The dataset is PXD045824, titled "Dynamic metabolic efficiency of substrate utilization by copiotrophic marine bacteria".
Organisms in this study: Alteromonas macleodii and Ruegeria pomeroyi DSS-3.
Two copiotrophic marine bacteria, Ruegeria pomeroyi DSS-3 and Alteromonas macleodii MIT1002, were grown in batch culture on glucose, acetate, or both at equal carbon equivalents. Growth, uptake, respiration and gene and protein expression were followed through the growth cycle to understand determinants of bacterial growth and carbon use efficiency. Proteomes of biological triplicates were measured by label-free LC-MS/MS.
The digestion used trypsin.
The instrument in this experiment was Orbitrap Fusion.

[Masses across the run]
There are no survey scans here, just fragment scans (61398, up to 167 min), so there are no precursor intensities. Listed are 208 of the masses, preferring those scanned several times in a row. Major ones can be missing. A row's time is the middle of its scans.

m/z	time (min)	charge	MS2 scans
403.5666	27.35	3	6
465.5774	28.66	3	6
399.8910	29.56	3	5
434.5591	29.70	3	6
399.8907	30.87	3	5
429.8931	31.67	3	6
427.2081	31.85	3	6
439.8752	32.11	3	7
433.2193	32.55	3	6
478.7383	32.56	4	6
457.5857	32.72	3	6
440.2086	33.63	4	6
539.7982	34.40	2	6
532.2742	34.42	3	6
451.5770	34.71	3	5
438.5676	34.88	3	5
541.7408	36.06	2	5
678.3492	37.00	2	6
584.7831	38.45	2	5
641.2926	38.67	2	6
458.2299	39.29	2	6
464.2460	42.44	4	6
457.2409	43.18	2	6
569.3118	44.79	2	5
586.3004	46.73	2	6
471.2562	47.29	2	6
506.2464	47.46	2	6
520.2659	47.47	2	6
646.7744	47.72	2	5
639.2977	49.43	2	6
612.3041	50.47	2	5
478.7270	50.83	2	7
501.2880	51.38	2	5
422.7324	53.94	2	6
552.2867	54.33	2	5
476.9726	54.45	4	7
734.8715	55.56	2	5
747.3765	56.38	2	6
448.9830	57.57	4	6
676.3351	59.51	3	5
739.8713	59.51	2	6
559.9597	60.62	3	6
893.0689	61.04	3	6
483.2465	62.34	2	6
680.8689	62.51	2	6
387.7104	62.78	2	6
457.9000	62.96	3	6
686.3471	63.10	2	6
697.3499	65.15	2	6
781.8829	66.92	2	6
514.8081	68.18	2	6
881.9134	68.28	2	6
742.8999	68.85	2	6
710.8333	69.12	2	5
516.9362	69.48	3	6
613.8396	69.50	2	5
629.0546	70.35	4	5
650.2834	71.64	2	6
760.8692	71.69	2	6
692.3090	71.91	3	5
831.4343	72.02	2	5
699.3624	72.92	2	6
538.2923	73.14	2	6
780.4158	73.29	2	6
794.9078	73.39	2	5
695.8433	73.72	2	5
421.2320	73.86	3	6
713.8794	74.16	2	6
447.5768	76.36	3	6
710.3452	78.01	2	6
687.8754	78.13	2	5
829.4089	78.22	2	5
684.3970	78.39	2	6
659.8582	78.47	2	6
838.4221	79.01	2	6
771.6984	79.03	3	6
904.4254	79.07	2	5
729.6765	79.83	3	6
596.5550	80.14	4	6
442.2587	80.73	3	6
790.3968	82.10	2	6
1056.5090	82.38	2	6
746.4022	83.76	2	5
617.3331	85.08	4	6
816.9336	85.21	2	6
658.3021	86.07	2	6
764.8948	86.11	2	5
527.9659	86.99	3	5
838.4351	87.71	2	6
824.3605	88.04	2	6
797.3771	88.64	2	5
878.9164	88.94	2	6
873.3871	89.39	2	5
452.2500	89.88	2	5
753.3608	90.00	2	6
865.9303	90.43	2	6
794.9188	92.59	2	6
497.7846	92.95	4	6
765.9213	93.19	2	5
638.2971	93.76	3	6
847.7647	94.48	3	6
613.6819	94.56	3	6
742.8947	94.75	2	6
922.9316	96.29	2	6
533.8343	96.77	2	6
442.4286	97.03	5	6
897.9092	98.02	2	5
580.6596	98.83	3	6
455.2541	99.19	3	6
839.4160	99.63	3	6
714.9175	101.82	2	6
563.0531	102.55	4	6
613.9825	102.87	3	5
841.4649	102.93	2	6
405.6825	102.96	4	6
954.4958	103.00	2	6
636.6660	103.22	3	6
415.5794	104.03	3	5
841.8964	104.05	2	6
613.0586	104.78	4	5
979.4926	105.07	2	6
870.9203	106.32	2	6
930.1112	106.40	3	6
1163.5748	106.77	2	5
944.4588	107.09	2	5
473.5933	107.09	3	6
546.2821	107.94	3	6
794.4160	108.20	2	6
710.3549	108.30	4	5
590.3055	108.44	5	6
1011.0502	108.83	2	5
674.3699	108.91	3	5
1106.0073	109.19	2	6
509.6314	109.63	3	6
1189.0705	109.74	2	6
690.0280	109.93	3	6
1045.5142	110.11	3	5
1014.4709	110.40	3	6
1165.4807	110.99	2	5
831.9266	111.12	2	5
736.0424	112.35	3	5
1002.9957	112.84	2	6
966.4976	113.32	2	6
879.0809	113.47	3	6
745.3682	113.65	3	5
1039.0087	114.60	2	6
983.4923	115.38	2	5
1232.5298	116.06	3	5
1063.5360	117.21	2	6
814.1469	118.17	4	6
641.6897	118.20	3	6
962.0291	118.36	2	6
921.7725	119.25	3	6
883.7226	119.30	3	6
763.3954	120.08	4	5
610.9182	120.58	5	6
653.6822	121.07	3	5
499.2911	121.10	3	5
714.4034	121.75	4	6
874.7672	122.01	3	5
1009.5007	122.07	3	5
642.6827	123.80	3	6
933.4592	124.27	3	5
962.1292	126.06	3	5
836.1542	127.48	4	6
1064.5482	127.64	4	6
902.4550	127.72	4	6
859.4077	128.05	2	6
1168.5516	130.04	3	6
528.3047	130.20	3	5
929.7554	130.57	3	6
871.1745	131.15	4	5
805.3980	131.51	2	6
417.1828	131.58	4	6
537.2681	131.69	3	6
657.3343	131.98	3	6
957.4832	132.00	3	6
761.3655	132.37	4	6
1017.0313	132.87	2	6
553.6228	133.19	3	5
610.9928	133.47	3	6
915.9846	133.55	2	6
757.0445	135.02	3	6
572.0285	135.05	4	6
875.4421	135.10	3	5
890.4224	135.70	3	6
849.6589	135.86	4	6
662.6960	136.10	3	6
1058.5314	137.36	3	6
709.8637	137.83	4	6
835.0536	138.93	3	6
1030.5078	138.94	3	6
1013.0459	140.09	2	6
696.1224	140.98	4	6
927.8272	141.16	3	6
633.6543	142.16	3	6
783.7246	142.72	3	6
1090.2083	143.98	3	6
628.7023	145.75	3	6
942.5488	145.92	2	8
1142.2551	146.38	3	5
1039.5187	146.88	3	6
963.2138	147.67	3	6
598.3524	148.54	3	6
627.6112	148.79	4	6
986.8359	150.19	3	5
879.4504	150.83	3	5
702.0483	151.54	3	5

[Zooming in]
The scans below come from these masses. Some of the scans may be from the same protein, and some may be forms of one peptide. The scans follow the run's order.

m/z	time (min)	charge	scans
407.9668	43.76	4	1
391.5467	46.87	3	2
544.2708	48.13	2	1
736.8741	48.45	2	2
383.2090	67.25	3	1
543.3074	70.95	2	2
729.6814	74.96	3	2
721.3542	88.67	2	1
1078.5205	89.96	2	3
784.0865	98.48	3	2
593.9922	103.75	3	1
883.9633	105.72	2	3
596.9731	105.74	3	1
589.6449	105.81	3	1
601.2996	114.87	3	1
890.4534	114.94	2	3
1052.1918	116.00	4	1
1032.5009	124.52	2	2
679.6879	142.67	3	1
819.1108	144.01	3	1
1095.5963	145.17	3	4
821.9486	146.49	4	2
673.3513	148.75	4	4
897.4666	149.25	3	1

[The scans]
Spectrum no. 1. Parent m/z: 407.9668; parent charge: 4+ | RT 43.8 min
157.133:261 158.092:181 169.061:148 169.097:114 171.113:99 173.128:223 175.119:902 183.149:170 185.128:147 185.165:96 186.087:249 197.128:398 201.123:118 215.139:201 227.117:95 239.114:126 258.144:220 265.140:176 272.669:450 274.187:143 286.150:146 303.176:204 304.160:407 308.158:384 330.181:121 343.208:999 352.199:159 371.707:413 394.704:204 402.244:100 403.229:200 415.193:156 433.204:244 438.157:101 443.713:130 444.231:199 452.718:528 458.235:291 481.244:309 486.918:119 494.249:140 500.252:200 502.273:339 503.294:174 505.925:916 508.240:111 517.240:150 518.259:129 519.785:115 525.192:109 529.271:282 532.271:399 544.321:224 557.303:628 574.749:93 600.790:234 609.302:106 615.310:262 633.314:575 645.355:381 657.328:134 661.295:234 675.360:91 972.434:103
Match: LGQLTGRDEDNVRR (confidence 0.99)
Peaks accounted for: 158.092 is y1-NH3, 171.113 is b2, 175.119 is y1, 272.669 is y4²⁺, 330.181 is y5²⁺, 394.704 is y6²⁺, 444.231 is y11³⁺, 486.918 is y12³⁺, 505.925 is y13³⁺, 600.790 is y10-NH3²⁺, 609.302 is y10²⁺, 657.328 is y11-NH3²⁺

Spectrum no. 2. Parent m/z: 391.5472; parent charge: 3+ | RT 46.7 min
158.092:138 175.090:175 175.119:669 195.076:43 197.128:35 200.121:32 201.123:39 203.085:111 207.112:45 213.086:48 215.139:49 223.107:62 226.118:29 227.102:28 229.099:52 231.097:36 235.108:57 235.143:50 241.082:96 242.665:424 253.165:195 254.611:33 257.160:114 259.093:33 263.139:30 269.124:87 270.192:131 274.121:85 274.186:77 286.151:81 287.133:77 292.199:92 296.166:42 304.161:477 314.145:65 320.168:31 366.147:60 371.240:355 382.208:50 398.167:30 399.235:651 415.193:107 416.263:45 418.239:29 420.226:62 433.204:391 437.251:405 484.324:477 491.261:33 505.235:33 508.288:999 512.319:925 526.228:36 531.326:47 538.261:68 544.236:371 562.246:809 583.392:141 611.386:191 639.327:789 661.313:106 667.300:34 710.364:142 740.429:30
Match: IREIVEEER (confidence 0.99)
Peaks accounted for: 158.092 is y1-NH3, 175.119 is y1, 200.121 is b3²⁺, 231.097 is internal EE-CO, 241.082 is internal EE-H2O, 253.165 is b2-NH3, 259.093 is internal EE, 270.192 is b2, 286.151 is y2-H2O, 287.133 is y2-NH3, 304.161 is y2, 371.240 is a3, 382.208 is b3-NH3, 399.235 is b3, 415.193 is y3-H2O, 433.204 is y3, 484.324 is a4, 512.319 is b4, 544.236 is y4-H2O, 562.246 is y4, 583.392 is a5, 611.386 is b5, 661.313 is y5, 740.429 is b6

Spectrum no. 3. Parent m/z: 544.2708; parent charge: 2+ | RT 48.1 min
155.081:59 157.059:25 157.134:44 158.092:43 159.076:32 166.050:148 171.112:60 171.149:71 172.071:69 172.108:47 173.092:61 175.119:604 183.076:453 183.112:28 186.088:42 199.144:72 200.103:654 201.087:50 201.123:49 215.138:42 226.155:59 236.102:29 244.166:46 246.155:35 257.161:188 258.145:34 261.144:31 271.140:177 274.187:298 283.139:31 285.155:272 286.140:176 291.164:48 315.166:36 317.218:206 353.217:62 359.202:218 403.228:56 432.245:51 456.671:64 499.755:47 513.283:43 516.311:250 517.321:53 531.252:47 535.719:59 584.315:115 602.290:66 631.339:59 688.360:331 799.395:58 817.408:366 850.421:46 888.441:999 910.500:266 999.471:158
Match: AQAEGDIEVR (confidence 0.99)
Peaks accounted for: 158.092 is y1-NH3, 172.108 is a2, 173.092 is internal AE-CO, 175.119 is y1, 183.076 is b2-NH3, 200.103 is b2, 201.087 is internal AE, 257.161 is y2-NH3, 271.140 is b3, 274.187 is y2, 286.140 is internal GDI, 403.228 is y3, 516.311 is y4, 631.339 is y5, 688.360 is y6, 799.395 is y7-H2O, 817.408 is y7, 888.441 is y8, 999.471 is y9-NH3

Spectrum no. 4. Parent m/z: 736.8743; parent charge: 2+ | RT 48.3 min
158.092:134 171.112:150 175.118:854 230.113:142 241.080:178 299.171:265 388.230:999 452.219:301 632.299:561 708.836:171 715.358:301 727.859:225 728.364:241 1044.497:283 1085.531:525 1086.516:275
Match: LGQLTGRDEDNVR (confidence 0.99)
Peaks accounted for: 158.092 is y1-NH3, 171.112 is b2, 175.118 is y1, 299.171 is b3, 388.230 is y3, 452.219 is y7²⁺, 632.299 is y5, 728.364 is precursor-NH3²⁺, 1085.531 is b10

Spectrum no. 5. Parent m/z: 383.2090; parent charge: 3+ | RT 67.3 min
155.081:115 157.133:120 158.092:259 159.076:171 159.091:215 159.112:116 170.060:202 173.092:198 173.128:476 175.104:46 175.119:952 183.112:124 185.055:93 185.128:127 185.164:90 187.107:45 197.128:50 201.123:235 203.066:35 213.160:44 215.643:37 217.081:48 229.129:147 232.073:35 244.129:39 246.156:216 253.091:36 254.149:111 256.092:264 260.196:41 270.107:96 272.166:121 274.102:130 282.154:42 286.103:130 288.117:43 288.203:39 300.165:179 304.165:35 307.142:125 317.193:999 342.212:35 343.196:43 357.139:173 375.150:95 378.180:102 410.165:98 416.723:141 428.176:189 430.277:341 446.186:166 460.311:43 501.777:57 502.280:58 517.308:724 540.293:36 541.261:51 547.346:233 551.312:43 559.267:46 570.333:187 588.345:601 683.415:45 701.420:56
Match: ATDSAIASIAAR at M+1 (confidence 0.99)
Peaks accounted for: 155.081 is b2-H2O, 157.133 is internal AI-CO, 158.092 is y1-NH3, 159.076 is internal SA, 173.092 is b2, 173.128 is internal SI-CO, 175.119 is y1, 183.112 is internal SI-H2O, 185.055 is internal DS-H2O, 185.128 is internal AI, 201.123 is internal SI, 203.066 is internal DS, 215.643 is y4²⁺, 217.081 is internal TD, 229.129 is y2-NH3, 246.156 is y2, 256.092 is internal DSA-H2O, 270.107 is b3-H2O, 274.102 is internal DSA, 288.117 is b3, 300.165 is y3-NH3, 317.193 is y3, 342.212 is y7-H2O²⁺, 343.196 is internal SAIA, 357.139 is b4-H2O, 375.150 is b4, 428.176 is b5-H2O, 430.277 is y4, 446.186 is b5, 517.308 is y5, 541.261 is b6-H2O, 559.267 is b6, 570.333 is y6-H2O, 588.345 is y6, 683.415 is y7-H2O

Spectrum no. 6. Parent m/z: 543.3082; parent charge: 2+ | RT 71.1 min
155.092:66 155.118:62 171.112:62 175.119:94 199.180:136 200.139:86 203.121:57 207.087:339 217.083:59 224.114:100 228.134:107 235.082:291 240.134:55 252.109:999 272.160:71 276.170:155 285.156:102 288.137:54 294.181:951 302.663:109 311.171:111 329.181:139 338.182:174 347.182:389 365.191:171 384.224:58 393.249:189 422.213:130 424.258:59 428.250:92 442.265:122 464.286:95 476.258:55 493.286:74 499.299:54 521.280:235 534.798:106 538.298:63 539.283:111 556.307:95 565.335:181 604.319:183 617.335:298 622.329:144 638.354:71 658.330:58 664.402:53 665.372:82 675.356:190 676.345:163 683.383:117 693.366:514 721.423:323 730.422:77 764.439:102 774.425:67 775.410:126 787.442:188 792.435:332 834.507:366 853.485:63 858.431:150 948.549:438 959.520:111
Match: HNLGVTAVFK (confidence 0.99)
Peaks accounted for: 171.112 is internal LG, 200.139 is internal NL-CO, 224.114 is a2, 228.134 is internal NL, 235.082 is b2-NH3, 252.109 is b2, 272.160 is internal VTA, 276.170 is y2-H2O, 285.156 is internal NLG, 294.181 is y2, 302.663 is b6-H2O²⁺, 329.181 is internal GVTA, 338.182 is b7-H2O²⁺, 365.191 is b3, 384.224 is internal NLGV, 393.249 is y3, 422.213 is b4, 464.286 is y4, 493.286 is a5, 521.280 is b5, 534.798 is precursor-NH3²⁺, 565.335 is y5, 604.319 is b6-H2O, 622.329 is b6, 664.402 is y6, 665.372 is a7, 675.356 is b7-H2O, 676.345 is b7-NH3, 693.366 is b7, 721.423 is y7, 764.439 is a8, 774.425 is b8-H2O, 775.410 is b8-NH3, 792.435 is b8, 834.507 is y8, 948.549 is y9

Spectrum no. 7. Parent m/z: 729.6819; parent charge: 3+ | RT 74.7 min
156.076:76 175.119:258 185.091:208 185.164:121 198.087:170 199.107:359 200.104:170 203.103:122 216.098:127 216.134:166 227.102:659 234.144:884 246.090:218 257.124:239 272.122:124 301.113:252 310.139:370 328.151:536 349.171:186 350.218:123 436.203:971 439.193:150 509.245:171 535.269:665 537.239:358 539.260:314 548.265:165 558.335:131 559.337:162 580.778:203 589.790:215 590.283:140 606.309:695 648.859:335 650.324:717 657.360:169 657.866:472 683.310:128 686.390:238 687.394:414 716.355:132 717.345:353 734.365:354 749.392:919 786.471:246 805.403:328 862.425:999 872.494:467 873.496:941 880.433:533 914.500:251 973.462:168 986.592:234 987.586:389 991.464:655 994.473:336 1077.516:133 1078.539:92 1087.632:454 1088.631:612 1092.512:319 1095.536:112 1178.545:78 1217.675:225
Match: DGQVHLVMNTTEGAQAVSDSK (confidence 0.99)
Peaks accounted for: 185.091 is internal TT-H2O, 198.087 is internal NT-H2O, 200.104 is internal AQ, 203.103 is internal TT, 216.098 is internal NT, 216.134 is y2-H2O, 234.144 is y2, 246.090 is internal MN, 257.124 is internal GAQ, 301.113 is b3, 349.171 is y3, 350.218 is internal VHL, 436.203 is y4, 509.245 is a5, 535.269 is y5, 537.239 is b5, 539.260 is b10-H2O²⁺, 548.265 is b10²⁺, 606.309 is y6, 650.324 is b6, 683.310 is b13-NH3²⁺, 716.355 is y7-H2O, 717.345 is y7-NH3, 734.365 is y7, 749.392 is b7, 805.403 is y8, 862.425 is y9, 880.433 is b8, 973.462 is y10-H2O, 991.464 is y10, 994.473 is b9, 1077.516 is b10-H2O, 1092.512 is y11

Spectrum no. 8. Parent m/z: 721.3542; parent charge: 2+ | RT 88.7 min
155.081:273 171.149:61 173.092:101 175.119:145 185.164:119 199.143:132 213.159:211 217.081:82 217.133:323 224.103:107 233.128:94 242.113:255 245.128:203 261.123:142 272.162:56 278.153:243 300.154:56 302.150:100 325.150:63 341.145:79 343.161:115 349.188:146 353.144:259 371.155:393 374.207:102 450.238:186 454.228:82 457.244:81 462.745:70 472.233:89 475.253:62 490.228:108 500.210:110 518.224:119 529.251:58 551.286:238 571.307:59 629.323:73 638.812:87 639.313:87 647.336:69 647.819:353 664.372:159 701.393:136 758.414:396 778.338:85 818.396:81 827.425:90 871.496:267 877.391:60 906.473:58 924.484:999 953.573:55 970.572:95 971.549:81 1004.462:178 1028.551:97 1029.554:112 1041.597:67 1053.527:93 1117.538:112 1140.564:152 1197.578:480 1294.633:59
Match: FPGSEPYLTTAMK (confidence 0.99)
Peaks accounted for: 155.081 is internal PG, 173.092 is internal TA, 217.081 is internal SE, 217.133 is a2, 224.103 is internal PGS-H2O, 242.113 is internal PGS, 245.128 is b2, 261.123 is y2-NH3, 278.153 is y2, 302.150 is b3, 349.188 is y3, 371.155 is internal PGSE, 374.207 is internal PYL, 450.238 is y4, 454.228 is y8-NH3²⁺, 462.745 is y8²⁺, 475.253 is internal PYLT, 490.228 is a5, 500.210 is b5-H2O, 518.224 is b5, 551.286 is y5, 638.812 is y12-H2O²⁺, 639.313 is y12-H2O²⁺ 13C, 647.336 is y6-NH3, 647.819 is y12²⁺, 664.372 is y6, 778.338 is b7, 827.425 is y7, 906.473 is y8-H2O, 924.484 is y8, 1053.527 is y9, 1140.564 is y10, 1197.578 is y11, 1294.633 is y12

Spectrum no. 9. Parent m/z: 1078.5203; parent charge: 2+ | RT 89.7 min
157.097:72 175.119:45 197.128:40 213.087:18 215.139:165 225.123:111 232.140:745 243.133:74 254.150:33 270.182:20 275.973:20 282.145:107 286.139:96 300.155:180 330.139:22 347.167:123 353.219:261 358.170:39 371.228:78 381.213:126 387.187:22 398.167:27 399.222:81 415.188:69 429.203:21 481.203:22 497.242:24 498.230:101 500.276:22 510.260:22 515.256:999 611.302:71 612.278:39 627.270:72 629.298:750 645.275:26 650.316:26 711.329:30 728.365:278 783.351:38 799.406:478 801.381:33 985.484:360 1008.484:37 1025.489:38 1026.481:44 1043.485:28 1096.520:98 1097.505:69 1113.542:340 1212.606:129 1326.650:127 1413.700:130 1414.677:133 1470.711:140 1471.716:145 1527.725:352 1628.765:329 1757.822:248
Match: EIGVETGGSNVQWAVNPADGR (confidence 0.99)
Peaks accounted for: 157.097 is internal GV, 175.119 is y1, 215.139 is a2, 225.123 is b2-H2O, 232.140 is y2, 243.133 is b2, 270.182 is internal IGV, 282.145 is b3-H2O, 286.139 is internal GVE, 300.155 is b3, 330.139 is y3-NH3, 347.167 is y3, 358.170 is internal GSNV, 371.228 is a4, 381.213 is b4-H2O, 387.187 is internal GVET, 398.167 is internal NPAD, 399.222 is b4, 497.242 is y5-H2O, 498.230 is y5-NH3, 510.260 is b5-H2O, 515.256 is y5, 611.302 is b6-H2O, 612.278 is y6-NH3, 629.298 is y6, 728.365 is y7, 799.406 is y8, 985.484 is y9, 1025.489 is b11-H2O, 1026.481 is b11-NH3, 1043.485 is b11, 1096.520 is y10-NH3, 1113.542 is y10, 1212.606 is y11, 1326.650 is y12, 1413.700 is y13, 1470.711 is y14, 1471.716 is y14 13C, 1527.725 is b15, 1628.765 is y16, 1757.822 is y17

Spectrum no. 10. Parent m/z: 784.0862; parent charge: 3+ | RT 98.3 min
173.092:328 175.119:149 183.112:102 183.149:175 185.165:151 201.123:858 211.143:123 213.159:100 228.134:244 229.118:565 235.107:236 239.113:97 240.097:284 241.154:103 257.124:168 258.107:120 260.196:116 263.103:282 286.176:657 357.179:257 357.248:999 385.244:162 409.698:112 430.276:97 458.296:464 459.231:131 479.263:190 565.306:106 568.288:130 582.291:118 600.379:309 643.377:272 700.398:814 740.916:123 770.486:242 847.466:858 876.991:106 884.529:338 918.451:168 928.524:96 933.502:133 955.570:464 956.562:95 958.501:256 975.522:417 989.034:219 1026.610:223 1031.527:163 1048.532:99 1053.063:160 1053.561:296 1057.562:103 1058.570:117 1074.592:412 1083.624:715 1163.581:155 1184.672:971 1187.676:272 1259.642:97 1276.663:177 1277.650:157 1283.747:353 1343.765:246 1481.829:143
Match: VEQQNGTLHGVIVQFGGQTPLK (confidence 0.99)
Peaks accounted for: 183.149 is internal PL-CO, 185.165 is internal VI-CO, 201.123 is a2, 211.143 is internal PL, 213.159 is internal VI, 228.134 is internal VQ, 229.118 is b2, 240.097 is internal EQ-H2O, 257.124 is internal QQ, 258.107 is internal EQ, 260.196 is y2, 357.179 is b3, 357.248 is y3, 458.296 is y4, 479.263 is y9-H2O²⁺, 582.291 is b11²⁺, 643.377 is y6, 700.398 is y7, 740.916 is y14²⁺, 847.466 is y8, 958.501 is y9-NH3, 975.522 is y9, 989.034 is y19-NH3²⁺, 1053.063 is y20-NH3²⁺, 1053.561 is y20-NH3²⁺ 13C, 1057.562 is y10-NH3, 1058.570 is y10-NH3 13C, 1074.592 is y10, 1163.581 is b11, 1187.676 is y11, 1259.642 is b12-NH3, 1276.663 is b12, 1343.765 is y13
Looks chimeric with: TAIVTGAANGIGLAIAR [z=2] - 173.092 is b2, 175.119 is y1, 286.176 is b3, 385.244 is b4, 430.276 is y4, 600.379 is y6, 770.486 is y8, 884.529 is y9, 955.570 is y10, 1026.610 is y11, 1083.624 is y12, 1184.672 is y13, 1283.747 is y14

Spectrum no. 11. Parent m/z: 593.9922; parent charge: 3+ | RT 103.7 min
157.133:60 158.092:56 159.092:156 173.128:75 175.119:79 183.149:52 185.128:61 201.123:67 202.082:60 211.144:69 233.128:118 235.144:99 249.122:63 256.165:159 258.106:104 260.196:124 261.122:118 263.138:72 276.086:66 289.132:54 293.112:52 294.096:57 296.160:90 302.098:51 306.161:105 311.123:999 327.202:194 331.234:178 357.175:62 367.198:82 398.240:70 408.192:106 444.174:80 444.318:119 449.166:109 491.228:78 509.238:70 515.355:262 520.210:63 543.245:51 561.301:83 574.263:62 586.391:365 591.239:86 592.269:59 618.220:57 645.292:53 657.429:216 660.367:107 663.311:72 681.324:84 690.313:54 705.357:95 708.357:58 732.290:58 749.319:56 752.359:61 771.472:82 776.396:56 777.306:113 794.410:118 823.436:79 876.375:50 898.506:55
Match: IPYFTTAAGSNAAALAIK (confidence 0.99)
Peaks accounted for: 183.149 is a2, 211.144 is b2, 256.165 is internal AAL, 260.196 is y2, 327.202 is internal AAAL, 331.234 is y3, 408.192 is internal PYF, 444.318 is y4, 509.238 is internal PYFT, 515.355 is y5, 586.391 is y6, 657.429 is y7, 681.324 is internal PYFTTA, 705.357 is b6-H2O, 771.472 is y8, 776.396 is b7-H2O, 794.410 is b7, 898.506 is y10-NH3

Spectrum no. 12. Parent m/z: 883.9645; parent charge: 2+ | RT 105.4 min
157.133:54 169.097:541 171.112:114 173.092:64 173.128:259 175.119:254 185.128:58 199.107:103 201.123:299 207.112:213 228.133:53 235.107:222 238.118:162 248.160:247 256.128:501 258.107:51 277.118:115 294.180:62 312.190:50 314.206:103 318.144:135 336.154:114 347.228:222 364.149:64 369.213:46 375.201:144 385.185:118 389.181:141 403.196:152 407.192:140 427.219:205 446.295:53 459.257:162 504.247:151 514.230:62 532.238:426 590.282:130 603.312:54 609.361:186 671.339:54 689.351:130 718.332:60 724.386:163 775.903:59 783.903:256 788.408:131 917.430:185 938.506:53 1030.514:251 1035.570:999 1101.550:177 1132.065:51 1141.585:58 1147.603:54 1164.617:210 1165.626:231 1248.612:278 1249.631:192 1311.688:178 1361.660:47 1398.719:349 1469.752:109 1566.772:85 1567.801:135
Match: VTPASFEPTIDYVVTK (confidence 0.99)
Peaks accounted for: 173.128 is a2, 201.123 is b2, 238.118 is internal PAS-H2O, 248.160 is y2, 256.128 is internal PAS, 294.180 is internal PTI-H2O, 312.190 is internal PTI, 347.228 is y3, 364.149 is internal SFE, 369.213 is b4, 403.196 is internal PASF, 427.219 is internal PTID, 446.295 is y4, 532.238 is internal PASFE, 590.282 is internal PTIDY, 603.312 is b6, 609.361 is y5, 689.351 is internal PTIDYV, 724.386 is y6, 783.903 is y14²⁺, 1035.570 is y9, 1164.617 is y10, 1165.626 is y10 13C, 1311.688 is y11, 1398.719 is y12, 1469.752 is y13
Looks chimeric with: YATAIFAIAQDNNDLK [z=2] - 235.107 is b2, 336.154 is b3, 407.192 is b4, 718.332 is y6, 917.430 is y8, 1030.514 is y9, 1101.550 is y10, 1248.612 is y11

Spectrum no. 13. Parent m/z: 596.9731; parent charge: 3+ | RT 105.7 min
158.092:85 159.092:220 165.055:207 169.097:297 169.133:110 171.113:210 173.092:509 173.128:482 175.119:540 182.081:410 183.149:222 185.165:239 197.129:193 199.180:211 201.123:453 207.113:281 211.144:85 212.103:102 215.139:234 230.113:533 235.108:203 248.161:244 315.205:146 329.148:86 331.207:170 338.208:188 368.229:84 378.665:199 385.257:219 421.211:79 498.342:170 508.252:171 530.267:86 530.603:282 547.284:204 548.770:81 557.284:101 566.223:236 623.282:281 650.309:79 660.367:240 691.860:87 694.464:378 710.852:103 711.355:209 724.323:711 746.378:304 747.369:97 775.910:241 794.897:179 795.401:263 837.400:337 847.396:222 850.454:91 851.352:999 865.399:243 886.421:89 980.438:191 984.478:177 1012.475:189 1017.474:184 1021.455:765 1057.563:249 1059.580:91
Match: not identified

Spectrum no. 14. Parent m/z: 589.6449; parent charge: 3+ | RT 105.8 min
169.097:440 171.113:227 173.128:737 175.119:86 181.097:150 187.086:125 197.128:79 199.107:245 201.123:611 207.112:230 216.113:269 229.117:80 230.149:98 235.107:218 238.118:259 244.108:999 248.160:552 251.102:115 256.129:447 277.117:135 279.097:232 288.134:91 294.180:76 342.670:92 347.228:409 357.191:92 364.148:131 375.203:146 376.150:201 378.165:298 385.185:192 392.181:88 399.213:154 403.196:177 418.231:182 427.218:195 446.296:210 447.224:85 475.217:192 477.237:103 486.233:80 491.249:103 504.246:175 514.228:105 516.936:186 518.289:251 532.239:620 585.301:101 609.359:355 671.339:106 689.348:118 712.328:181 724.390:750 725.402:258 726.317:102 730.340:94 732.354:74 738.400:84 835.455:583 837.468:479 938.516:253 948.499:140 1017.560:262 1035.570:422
Same neutral mass as scan 12, at another charge and at about the same time. The peaks in common include scan 12's b2, y2, y3, y4, y5, y6 and y9.
Match: VTPASFEPTIDYVVTK (confidence 0.99)
Peaks accounted for: 173.128 is a2, 201.123 is b2, 230.149 is y2-H2O, 238.118 is internal PAS-H2O, 248.160 is y2, 256.129 is internal PAS, 347.228 is y3, 364.148 is internal SFE, 378.165 is internal DYV, 392.181 is internal IDY, 403.196 is internal PASF, 427.218 is internal PTID, 446.296 is y4, 475.217 is internal FEPT, 477.237 is internal DYVV, 491.249 is internal IDYV, 518.289 is y9²⁺, 532.239 is internal PASFE, 585.301 is b6-H2O, 609.359 is y5, 689.348 is internal PTIDYV, 724.390 is y6, 732.354 is b7, 837.468 is y7, 938.516 is y8, 1017.560 is y9-H2O, 1035.570 is y9

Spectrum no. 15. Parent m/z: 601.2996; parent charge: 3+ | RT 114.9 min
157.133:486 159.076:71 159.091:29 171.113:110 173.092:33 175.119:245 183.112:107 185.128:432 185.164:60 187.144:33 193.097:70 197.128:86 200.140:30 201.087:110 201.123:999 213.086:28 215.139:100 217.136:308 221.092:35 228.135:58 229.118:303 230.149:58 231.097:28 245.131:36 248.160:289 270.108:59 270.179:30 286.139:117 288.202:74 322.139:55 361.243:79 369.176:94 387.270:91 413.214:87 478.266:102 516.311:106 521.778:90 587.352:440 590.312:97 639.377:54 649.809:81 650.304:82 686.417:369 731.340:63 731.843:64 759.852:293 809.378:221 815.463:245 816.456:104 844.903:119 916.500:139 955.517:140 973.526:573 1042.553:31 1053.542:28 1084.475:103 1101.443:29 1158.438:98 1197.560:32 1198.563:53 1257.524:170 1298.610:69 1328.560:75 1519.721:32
Match: LAVGYTLDELDNDITK and a sodium ion in place of a proton (+21.982 Da), position not fixed by the fragments (confidence 0.90)
Peaks accounted for: 157.133 is a2, 185.128 is b2, 228.135 is internal AVG, 230.149 is y2-H2O, 248.160 is y2, 322.139 is internal GYT, 361.243 is y3, 590.312 is y5, 649.809 is y11²⁺, 731.340 is y12²⁺, 731.843 is y12²⁺ 13C, 759.852 is y13²⁺, 809.378 is y14²⁺, 844.903 is y15²⁺, 1084.475 is y9, 1197.560 is y10, 1298.610 is y11

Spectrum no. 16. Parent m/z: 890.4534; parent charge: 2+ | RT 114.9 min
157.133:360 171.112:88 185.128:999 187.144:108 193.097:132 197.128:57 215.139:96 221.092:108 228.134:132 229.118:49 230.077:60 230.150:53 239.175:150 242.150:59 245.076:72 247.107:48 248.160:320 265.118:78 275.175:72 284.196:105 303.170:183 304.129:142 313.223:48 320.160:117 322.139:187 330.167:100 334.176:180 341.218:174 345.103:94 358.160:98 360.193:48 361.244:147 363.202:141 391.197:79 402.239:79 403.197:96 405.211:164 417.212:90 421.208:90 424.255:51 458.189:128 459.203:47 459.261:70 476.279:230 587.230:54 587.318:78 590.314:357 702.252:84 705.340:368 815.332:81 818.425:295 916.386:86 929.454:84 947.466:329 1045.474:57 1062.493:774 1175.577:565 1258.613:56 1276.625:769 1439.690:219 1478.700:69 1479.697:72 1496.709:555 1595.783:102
Relative to scan 15, the neutral mass is about 21.98 Da lighter. Recurring here: that scan's b2, y2, y3 and y5. Moved by the same mass: that scan's y9 to 1062.493, y10 to 1175.577, y11 to 1276.625.
Match: LAVGYTLDELDNDITK (confidence 0.99)
Peaks accounted for: 157.133 is a2, 171.112 is internal AV, 185.128 is b2, 187.144 is internal TL-CO, 193.097 is internal GY-CO, 197.128 is internal TL-H2O, 215.139 is internal TL, 221.092 is internal GY, 228.134 is internal AVG, 229.118 is internal LD, 230.077 is internal DN, 230.150 is y2-H2O, 245.076 is internal DE, 247.107 is internal YT-H2O, 248.160 is y2, 265.118 is internal YT, 284.196 is b3, 304.129 is internal GYT-H2O, 313.223 is a4, 320.160 is internal VGY, 322.139 is internal GYT, 330.167 is internal TLD, 341.218 is b4, 345.103 is internal DND, 358.160 is internal LDE, 361.244 is y3, 391.197 is internal AVGY, 421.208 is internal VGYT, 458.189 is internal LDND, 587.318 is b6-H2O, 590.314 is y5, 705.340 is y6, 818.425 is y7, 929.454 is y8-H2O, 947.466 is y8, 1045.474 is y9-NH3, 1062.493 is y9, 1175.577 is y10, 1258.613 is y11-H2O, 1276.625 is y11, 1439.690 is y12, 1478.700 is y13-H2O, 1479.697 is y13-H2O 13C, 1496.709 is y13, 1595.783 is y14

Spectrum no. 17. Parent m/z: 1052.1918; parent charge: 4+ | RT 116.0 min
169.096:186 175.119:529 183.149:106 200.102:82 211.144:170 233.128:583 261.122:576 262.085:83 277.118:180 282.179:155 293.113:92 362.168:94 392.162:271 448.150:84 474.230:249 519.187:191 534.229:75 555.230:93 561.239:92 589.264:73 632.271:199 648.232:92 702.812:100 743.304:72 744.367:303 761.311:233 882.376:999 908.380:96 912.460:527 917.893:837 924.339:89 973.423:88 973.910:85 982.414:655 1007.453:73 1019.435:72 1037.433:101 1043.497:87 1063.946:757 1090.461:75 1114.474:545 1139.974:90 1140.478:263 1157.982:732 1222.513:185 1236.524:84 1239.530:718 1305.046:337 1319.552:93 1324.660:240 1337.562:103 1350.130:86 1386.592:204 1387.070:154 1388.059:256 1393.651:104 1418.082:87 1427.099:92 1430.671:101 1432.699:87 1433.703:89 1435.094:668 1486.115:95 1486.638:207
Match: IDTC(+57.02)AAEFEAQTPYMYSTYEAPMMGEVEC(+57.02)EARPSDR (confidence 0.99)
Peaks accounted for: 169.096 is internal AP, 175.119 is y1, 200.102 is internal AQ, 233.128 is internal PY-CO, 261.122 is internal PY, 262.085 is internal TC(+57.02), 277.118 is internal EF, 293.113 is internal YE, 362.168 is internal TPY, 392.162 is internal PYM, 448.150 is internal DTC(+57.02)A, 474.230 is y4, 555.230 is internal PYMY, 561.239 is b5, 632.271 is b6, 702.812 is y12²⁺, 743.304 is y19³⁺, 761.311 is b7, 882.376 is y15²⁺, 908.380 is b8, 917.893 is y16²⁺, 973.423 is y8-NH3, 973.910 is y17-NH3²⁺, 982.414 is y17²⁺, 1037.433 is b9, 1063.946 is y18²⁺, 1090.461 is b10-H2O, 1114.474 is y19²⁺, 1157.982 is y20²⁺, 1236.524 is b11, 1239.530 is y21²⁺, 1305.046 is y22²⁺, 1319.552 is b12-H2O, 1337.562 is b12, 1386.592 is y23²⁺, 1435.094 is y24²⁺

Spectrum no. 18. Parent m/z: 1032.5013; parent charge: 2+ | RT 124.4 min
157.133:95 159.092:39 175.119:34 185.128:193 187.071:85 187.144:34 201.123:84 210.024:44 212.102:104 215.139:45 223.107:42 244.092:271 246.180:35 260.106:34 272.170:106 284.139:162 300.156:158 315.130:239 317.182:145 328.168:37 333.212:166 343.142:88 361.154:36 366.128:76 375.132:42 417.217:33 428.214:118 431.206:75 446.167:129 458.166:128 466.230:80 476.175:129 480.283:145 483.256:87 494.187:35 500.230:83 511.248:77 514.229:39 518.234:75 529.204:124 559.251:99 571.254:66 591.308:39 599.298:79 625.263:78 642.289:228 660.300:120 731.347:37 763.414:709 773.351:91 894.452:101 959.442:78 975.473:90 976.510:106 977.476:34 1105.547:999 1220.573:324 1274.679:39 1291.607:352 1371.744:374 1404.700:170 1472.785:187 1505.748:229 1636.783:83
Match: IADQMTLADPNMPWFSVK (confidence 0.99)
Peaks accounted for: 157.133 is a2, 159.092 is W immonium, 185.128 is b2, 187.071 is internal AD, 187.144 is internal TL-CO, 212.102 is internal PN, 215.139 is internal TL, 244.092 is internal DQ, 246.180 is y2, 260.106 is internal QM, 284.139 is internal PW, 300.156 is b3, 315.130 is internal ADQ, 333.212 is y3, 343.142 is internal PNM, 361.154 is internal QMT, 375.132 is internal DQM, 417.217 is internal MTLA, 428.214 is b4, 431.206 is internal PWF, 446.167 is internal ADQM, 458.166 is internal DPNM, 480.283 is y4, 559.251 is b5, 642.289 is b6-H2O, 660.300 is b6, 763.414 is y6, 894.452 is y7, 959.442 is b9, 1105.547 is y9, 1220.573 is y10, 1291.607 is y11, 1404.700 is y12, 1505.748 is y13, 1636.783 is y14

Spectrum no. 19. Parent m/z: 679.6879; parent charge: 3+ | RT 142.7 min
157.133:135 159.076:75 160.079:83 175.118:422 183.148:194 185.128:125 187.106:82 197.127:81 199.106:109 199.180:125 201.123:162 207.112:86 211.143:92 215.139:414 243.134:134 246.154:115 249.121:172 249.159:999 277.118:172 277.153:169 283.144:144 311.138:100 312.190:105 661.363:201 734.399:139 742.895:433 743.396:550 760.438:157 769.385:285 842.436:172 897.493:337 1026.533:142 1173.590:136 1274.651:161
Match: LYFEPLTFEHVMEILR (confidence 0.99)
Peaks accounted for: 175.118 is y1, 183.148 is internal PL-CO, 197.127 is internal LT-H2O, 211.143 is internal PL, 215.139 is internal LT, 243.134 is internal EI, 249.121 is internal TF, 249.159 is a2, 277.118 is internal FE, 277.153 is b2, 283.144 is internal YF-CO, 311.138 is internal YF, 312.190 is internal PLT, 661.363 is y5, 742.895 is y12²⁺, 743.396 is y6-NH3, 760.438 is y6, 897.493 is y7, 1026.533 is y8, 1173.590 is y9, 1274.651 is y10

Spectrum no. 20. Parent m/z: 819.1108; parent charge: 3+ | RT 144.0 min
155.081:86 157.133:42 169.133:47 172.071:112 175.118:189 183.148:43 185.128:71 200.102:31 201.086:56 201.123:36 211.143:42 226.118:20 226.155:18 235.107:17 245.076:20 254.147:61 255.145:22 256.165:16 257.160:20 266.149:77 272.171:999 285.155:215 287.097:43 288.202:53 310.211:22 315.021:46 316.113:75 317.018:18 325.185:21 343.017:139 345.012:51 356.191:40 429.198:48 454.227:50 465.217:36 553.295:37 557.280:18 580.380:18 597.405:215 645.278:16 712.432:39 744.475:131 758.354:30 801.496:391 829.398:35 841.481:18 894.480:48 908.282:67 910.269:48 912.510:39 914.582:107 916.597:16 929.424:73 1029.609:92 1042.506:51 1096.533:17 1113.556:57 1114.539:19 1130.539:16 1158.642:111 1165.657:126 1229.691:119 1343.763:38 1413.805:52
Match: NGIASTDAQALAIAEDIGFPLVIR (confidence 0.99)
Peaks accounted for: 157.133 is internal IA-CO, 172.071 is b2, 175.118 is y1, 183.148 is internal PL-CO, 185.128 is internal IA, 200.102 is internal AQ, 201.086 is internal AE, 211.143 is internal PL, 245.076 is internal ED, 256.165 is internal ALA, 257.160 is a3, 285.155 is b3, 288.202 is y2, 310.211 is internal PLV, 316.113 is internal AED, 356.191 is b4, 429.198 is internal IAED, 580.380 is y5-NH3, 597.405 is y5, 744.475 is y6, 801.496 is y7, 914.582 is y8, 929.424 is b10, 1029.609 is y9, 1042.506 is b11, 1096.533 is b12-NH3, 1113.556 is b12, 1158.642 is y10, 1229.691 is y11, 1413.805 is y13

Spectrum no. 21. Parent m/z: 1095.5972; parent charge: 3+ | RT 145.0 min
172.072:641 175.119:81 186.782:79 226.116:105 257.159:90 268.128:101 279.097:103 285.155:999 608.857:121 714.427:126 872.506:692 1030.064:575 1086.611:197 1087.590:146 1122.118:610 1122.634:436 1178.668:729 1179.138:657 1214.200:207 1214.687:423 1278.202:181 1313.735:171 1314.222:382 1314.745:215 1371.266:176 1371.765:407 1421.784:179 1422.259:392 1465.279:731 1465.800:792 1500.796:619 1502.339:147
Against scan 20, the neutral mass is about 829.46 Da heavier. Shared peaks include that scan's b2, b3 and y1.
Match: NGIASTDAQALAIAEDIGFPLVIRPSYVLGGR (confidence 0.90)
Peaks accounted for: 172.072 is b2, 175.119 is y1, 257.159 is a3, 268.128 is b3-NH3, 285.155 is b3, 608.857 is y11²⁺, 872.506 is y16²⁺, 1030.064 is y19²⁺, 1086.611 is y20²⁺, 1122.118 is y21²⁺, 1178.668 is y22²⁺, 1214.200 is y23²⁺, 1278.202 is y24²⁺, 1313.735 is y25²⁺, 1371.266 is y26²⁺, 1371.765 is y26²⁺ 13C, 1421.784 is y27²⁺, 1465.279 is y28²⁺, 1500.796 is y29²⁺

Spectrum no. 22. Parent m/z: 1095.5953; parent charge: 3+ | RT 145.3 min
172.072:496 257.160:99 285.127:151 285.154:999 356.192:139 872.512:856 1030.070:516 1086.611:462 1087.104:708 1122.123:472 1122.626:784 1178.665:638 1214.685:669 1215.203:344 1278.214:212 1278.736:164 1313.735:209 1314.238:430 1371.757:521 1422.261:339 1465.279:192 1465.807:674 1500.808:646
The same precursor as scan 21 and at about the same time. Recurring here: that scan's y19²⁺, y20²⁺, y21²⁺, y22²⁺, y24²⁺, y25²⁺, y28²⁺ and y29²⁺.
Match: NGIASTDAQALAIAEDIGFPLVIRPSYVLGGR (confidence 0.90)
Peaks accounted for: 172.072 is b2, 257.160 is a3, 285.154 is b3, 356.192 is b4, 872.512 is y16²⁺, 1030.070 is y19²⁺, 1086.611 is y20²⁺, 1087.104 is y20²⁺ 13C, 1122.123 is y21²⁺, 1122.626 is y21²⁺ 13C, 1178.665 is y22²⁺, 1278.214 is y24²⁺, 1313.735 is y25²⁺, 1314.238 is y25²⁺ 13C, 1465.279 is y28²⁺, 1500.808 is y29²⁺

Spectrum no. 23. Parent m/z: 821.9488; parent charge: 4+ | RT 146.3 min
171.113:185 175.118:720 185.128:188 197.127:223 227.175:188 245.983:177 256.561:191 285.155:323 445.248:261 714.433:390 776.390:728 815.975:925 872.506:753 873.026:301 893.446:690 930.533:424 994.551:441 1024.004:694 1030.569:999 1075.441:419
The same neutral mass as scan 21, in a different charge state. Recurring here: scan 21's b3, y1 and y16²⁺.
Match: NGIASTDAQALAIAEDIGFPLVIRPSYVLGGR (confidence 0.60)
Peaks accounted for: 175.118 is y1, 285.155 is b3, 815.975 is y15²⁺, 872.506 is y16²⁺, 994.551 is y18²⁺

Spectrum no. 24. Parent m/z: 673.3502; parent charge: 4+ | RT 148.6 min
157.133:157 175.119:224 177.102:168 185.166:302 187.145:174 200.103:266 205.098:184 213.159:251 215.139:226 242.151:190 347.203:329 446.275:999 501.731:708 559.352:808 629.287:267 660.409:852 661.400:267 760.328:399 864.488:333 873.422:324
Match: DADKGAAMLEAAQVLVDQGFTLVATR (confidence 0.90)
Peaks accounted for: 175.119 is y1, 177.102 is internal GF-CO, 185.166 is internal VL-CO, 187.145 is internal TL-CO, 200.103 is internal AQ, 205.098 is internal GF, 213.159 is internal VL, 215.139 is internal TL, 347.203 is y3, 446.275 is y4, 501.731 is b10²⁺, 559.352 is y5, 629.287 is b7, 660.409 is y6, 760.328 is b8, 864.488 is y8, 873.422 is b9

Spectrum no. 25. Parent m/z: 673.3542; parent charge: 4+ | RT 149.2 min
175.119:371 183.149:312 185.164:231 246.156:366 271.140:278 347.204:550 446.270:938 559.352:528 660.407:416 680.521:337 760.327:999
The same precursor as scan 24. The peaks in common include that scan's b8, y1, y3, y4, y5 and y6.
Match: DADKGAAMLEAAQVLVDQGFTLVATR (confidence 0.60)
Peaks accounted for: 175.119 is y1, 271.140 is internal AAQ, 347.204 is y3, 446.270 is y4, 559.352 is y5, 660.407 is y6, 760.327 is b8

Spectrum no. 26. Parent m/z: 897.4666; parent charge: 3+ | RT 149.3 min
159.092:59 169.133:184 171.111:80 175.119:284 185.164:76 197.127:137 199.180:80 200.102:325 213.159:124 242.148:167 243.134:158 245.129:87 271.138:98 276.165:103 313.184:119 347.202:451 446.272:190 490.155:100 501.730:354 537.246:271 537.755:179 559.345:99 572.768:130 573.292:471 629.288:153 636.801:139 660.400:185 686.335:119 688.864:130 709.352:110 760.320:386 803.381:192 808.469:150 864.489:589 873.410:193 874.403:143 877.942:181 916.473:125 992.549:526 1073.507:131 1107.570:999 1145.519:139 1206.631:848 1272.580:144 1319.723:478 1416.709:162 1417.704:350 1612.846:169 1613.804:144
The same neutral mass as scan 24, at another charge. Shared peaks include scan 24's b9, b10²⁺, y1, y3, y4, y5, y6 and y8.
Match: DADKGAAMLEAAQVLVDQGFTLVATR (confidence 0.99)
Peaks accounted for: 171.111 is internal VA, 175.119 is y1, 185.164 is internal VL-CO, 200.102 is internal AQ, 213.159 is internal VL, 243.134 is internal LE, 245.129 is internal ML, 271.138 is internal AAQ, 276.165 is y2, 347.202 is y3, 446.272 is y4, 501.730 is b10²⁺, 537.246 is b11²⁺, 559.345 is y5, 572.768 is b12²⁺, 629.288 is b7, 636.801 is b13²⁺, 660.400 is y6, 686.335 is b14²⁺, 760.320 is b8, 864.489 is y8, 873.410 is b9, 992.549 is y9, 1107.570 is y10, 1206.631 is y11, 1272.580 is b13, 1319.723 is y12

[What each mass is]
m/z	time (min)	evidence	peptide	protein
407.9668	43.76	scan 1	LGQLTGRDEDNVRR	carB
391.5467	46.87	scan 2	IREIVEEER	carB
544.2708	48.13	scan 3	AQAEGDIEVR	carB
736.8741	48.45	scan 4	LGQLTGRDEDNVR	carB
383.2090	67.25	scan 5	ATDSAIASIAAR at M+1	carB
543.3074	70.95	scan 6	HNLGVTAVFK	carB
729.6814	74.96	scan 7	DGQVHLVMNTTEGAQAVSDSK	carB
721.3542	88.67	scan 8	FPGSEPYLTTAMK	carB
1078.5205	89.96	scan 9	EIGVETGGSNVQWAVNPADGR	carB
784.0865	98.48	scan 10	VEQQNGTLHGVIVQFGGQTPLK	carB
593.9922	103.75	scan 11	IPYFTTAAGSNAAALAIK	carB
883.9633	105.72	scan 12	VTPASFEPTIDYVVTK	carB
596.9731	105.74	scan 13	not assigned	-
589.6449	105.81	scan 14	VTPASFEPTIDYVVTK	carB
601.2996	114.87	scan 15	LAVGYTLDELDNDITK with a sodium ion in place of a proton (+21.982 Da) (unlocalised)	carB
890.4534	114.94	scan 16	LAVGYTLDELDNDITK	carB
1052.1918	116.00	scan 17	IDTC(+57.02)AAEFEAQTPYMYSTYEAPMMGEVEC(+57.02)EARPSDR	carB
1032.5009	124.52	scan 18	IADQMTLADPNMPWFSVK	carB
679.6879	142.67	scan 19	LYFEPLTFEHVMEILR	carB
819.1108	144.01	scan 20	NGIASTDAQALAIAEDIGFPLVIR	carB
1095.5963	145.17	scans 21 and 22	NGIASTDAQALAIAEDIGFPLVIRPSYVLGGR	carB
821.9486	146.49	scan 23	NGIASTDAQALAIAEDIGFPLVIRPSYVLGGR (uncertain)	carB, if the peptide is right
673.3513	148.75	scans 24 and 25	DADKGAAMLEAAQVLVDQGFTLVATR	carB
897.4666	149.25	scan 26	DADKGAAMLEAAQVLVDQGFTLVATR	carB

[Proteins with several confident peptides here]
- Scans 1, 2, 3, 4, 5, 6, 7, 8, 9, 10, 11, 12, 14, 15, 16, 17, 18, 19, 20, 21, 22, 24 and 26: 19 peptides of Carbamoyl phosphate synthase large chain (carB, Q5LUX9). These scans cover residues 287-307, 339-370, 379-391, 488-496, 523-536, 539-548, 550-585, 642-679, 722-753, 891-902, 926-943, 1003-1028, 1060-1080 and 1091-1118 of its 1122 residues. Scans 23 and 25 may belong here too.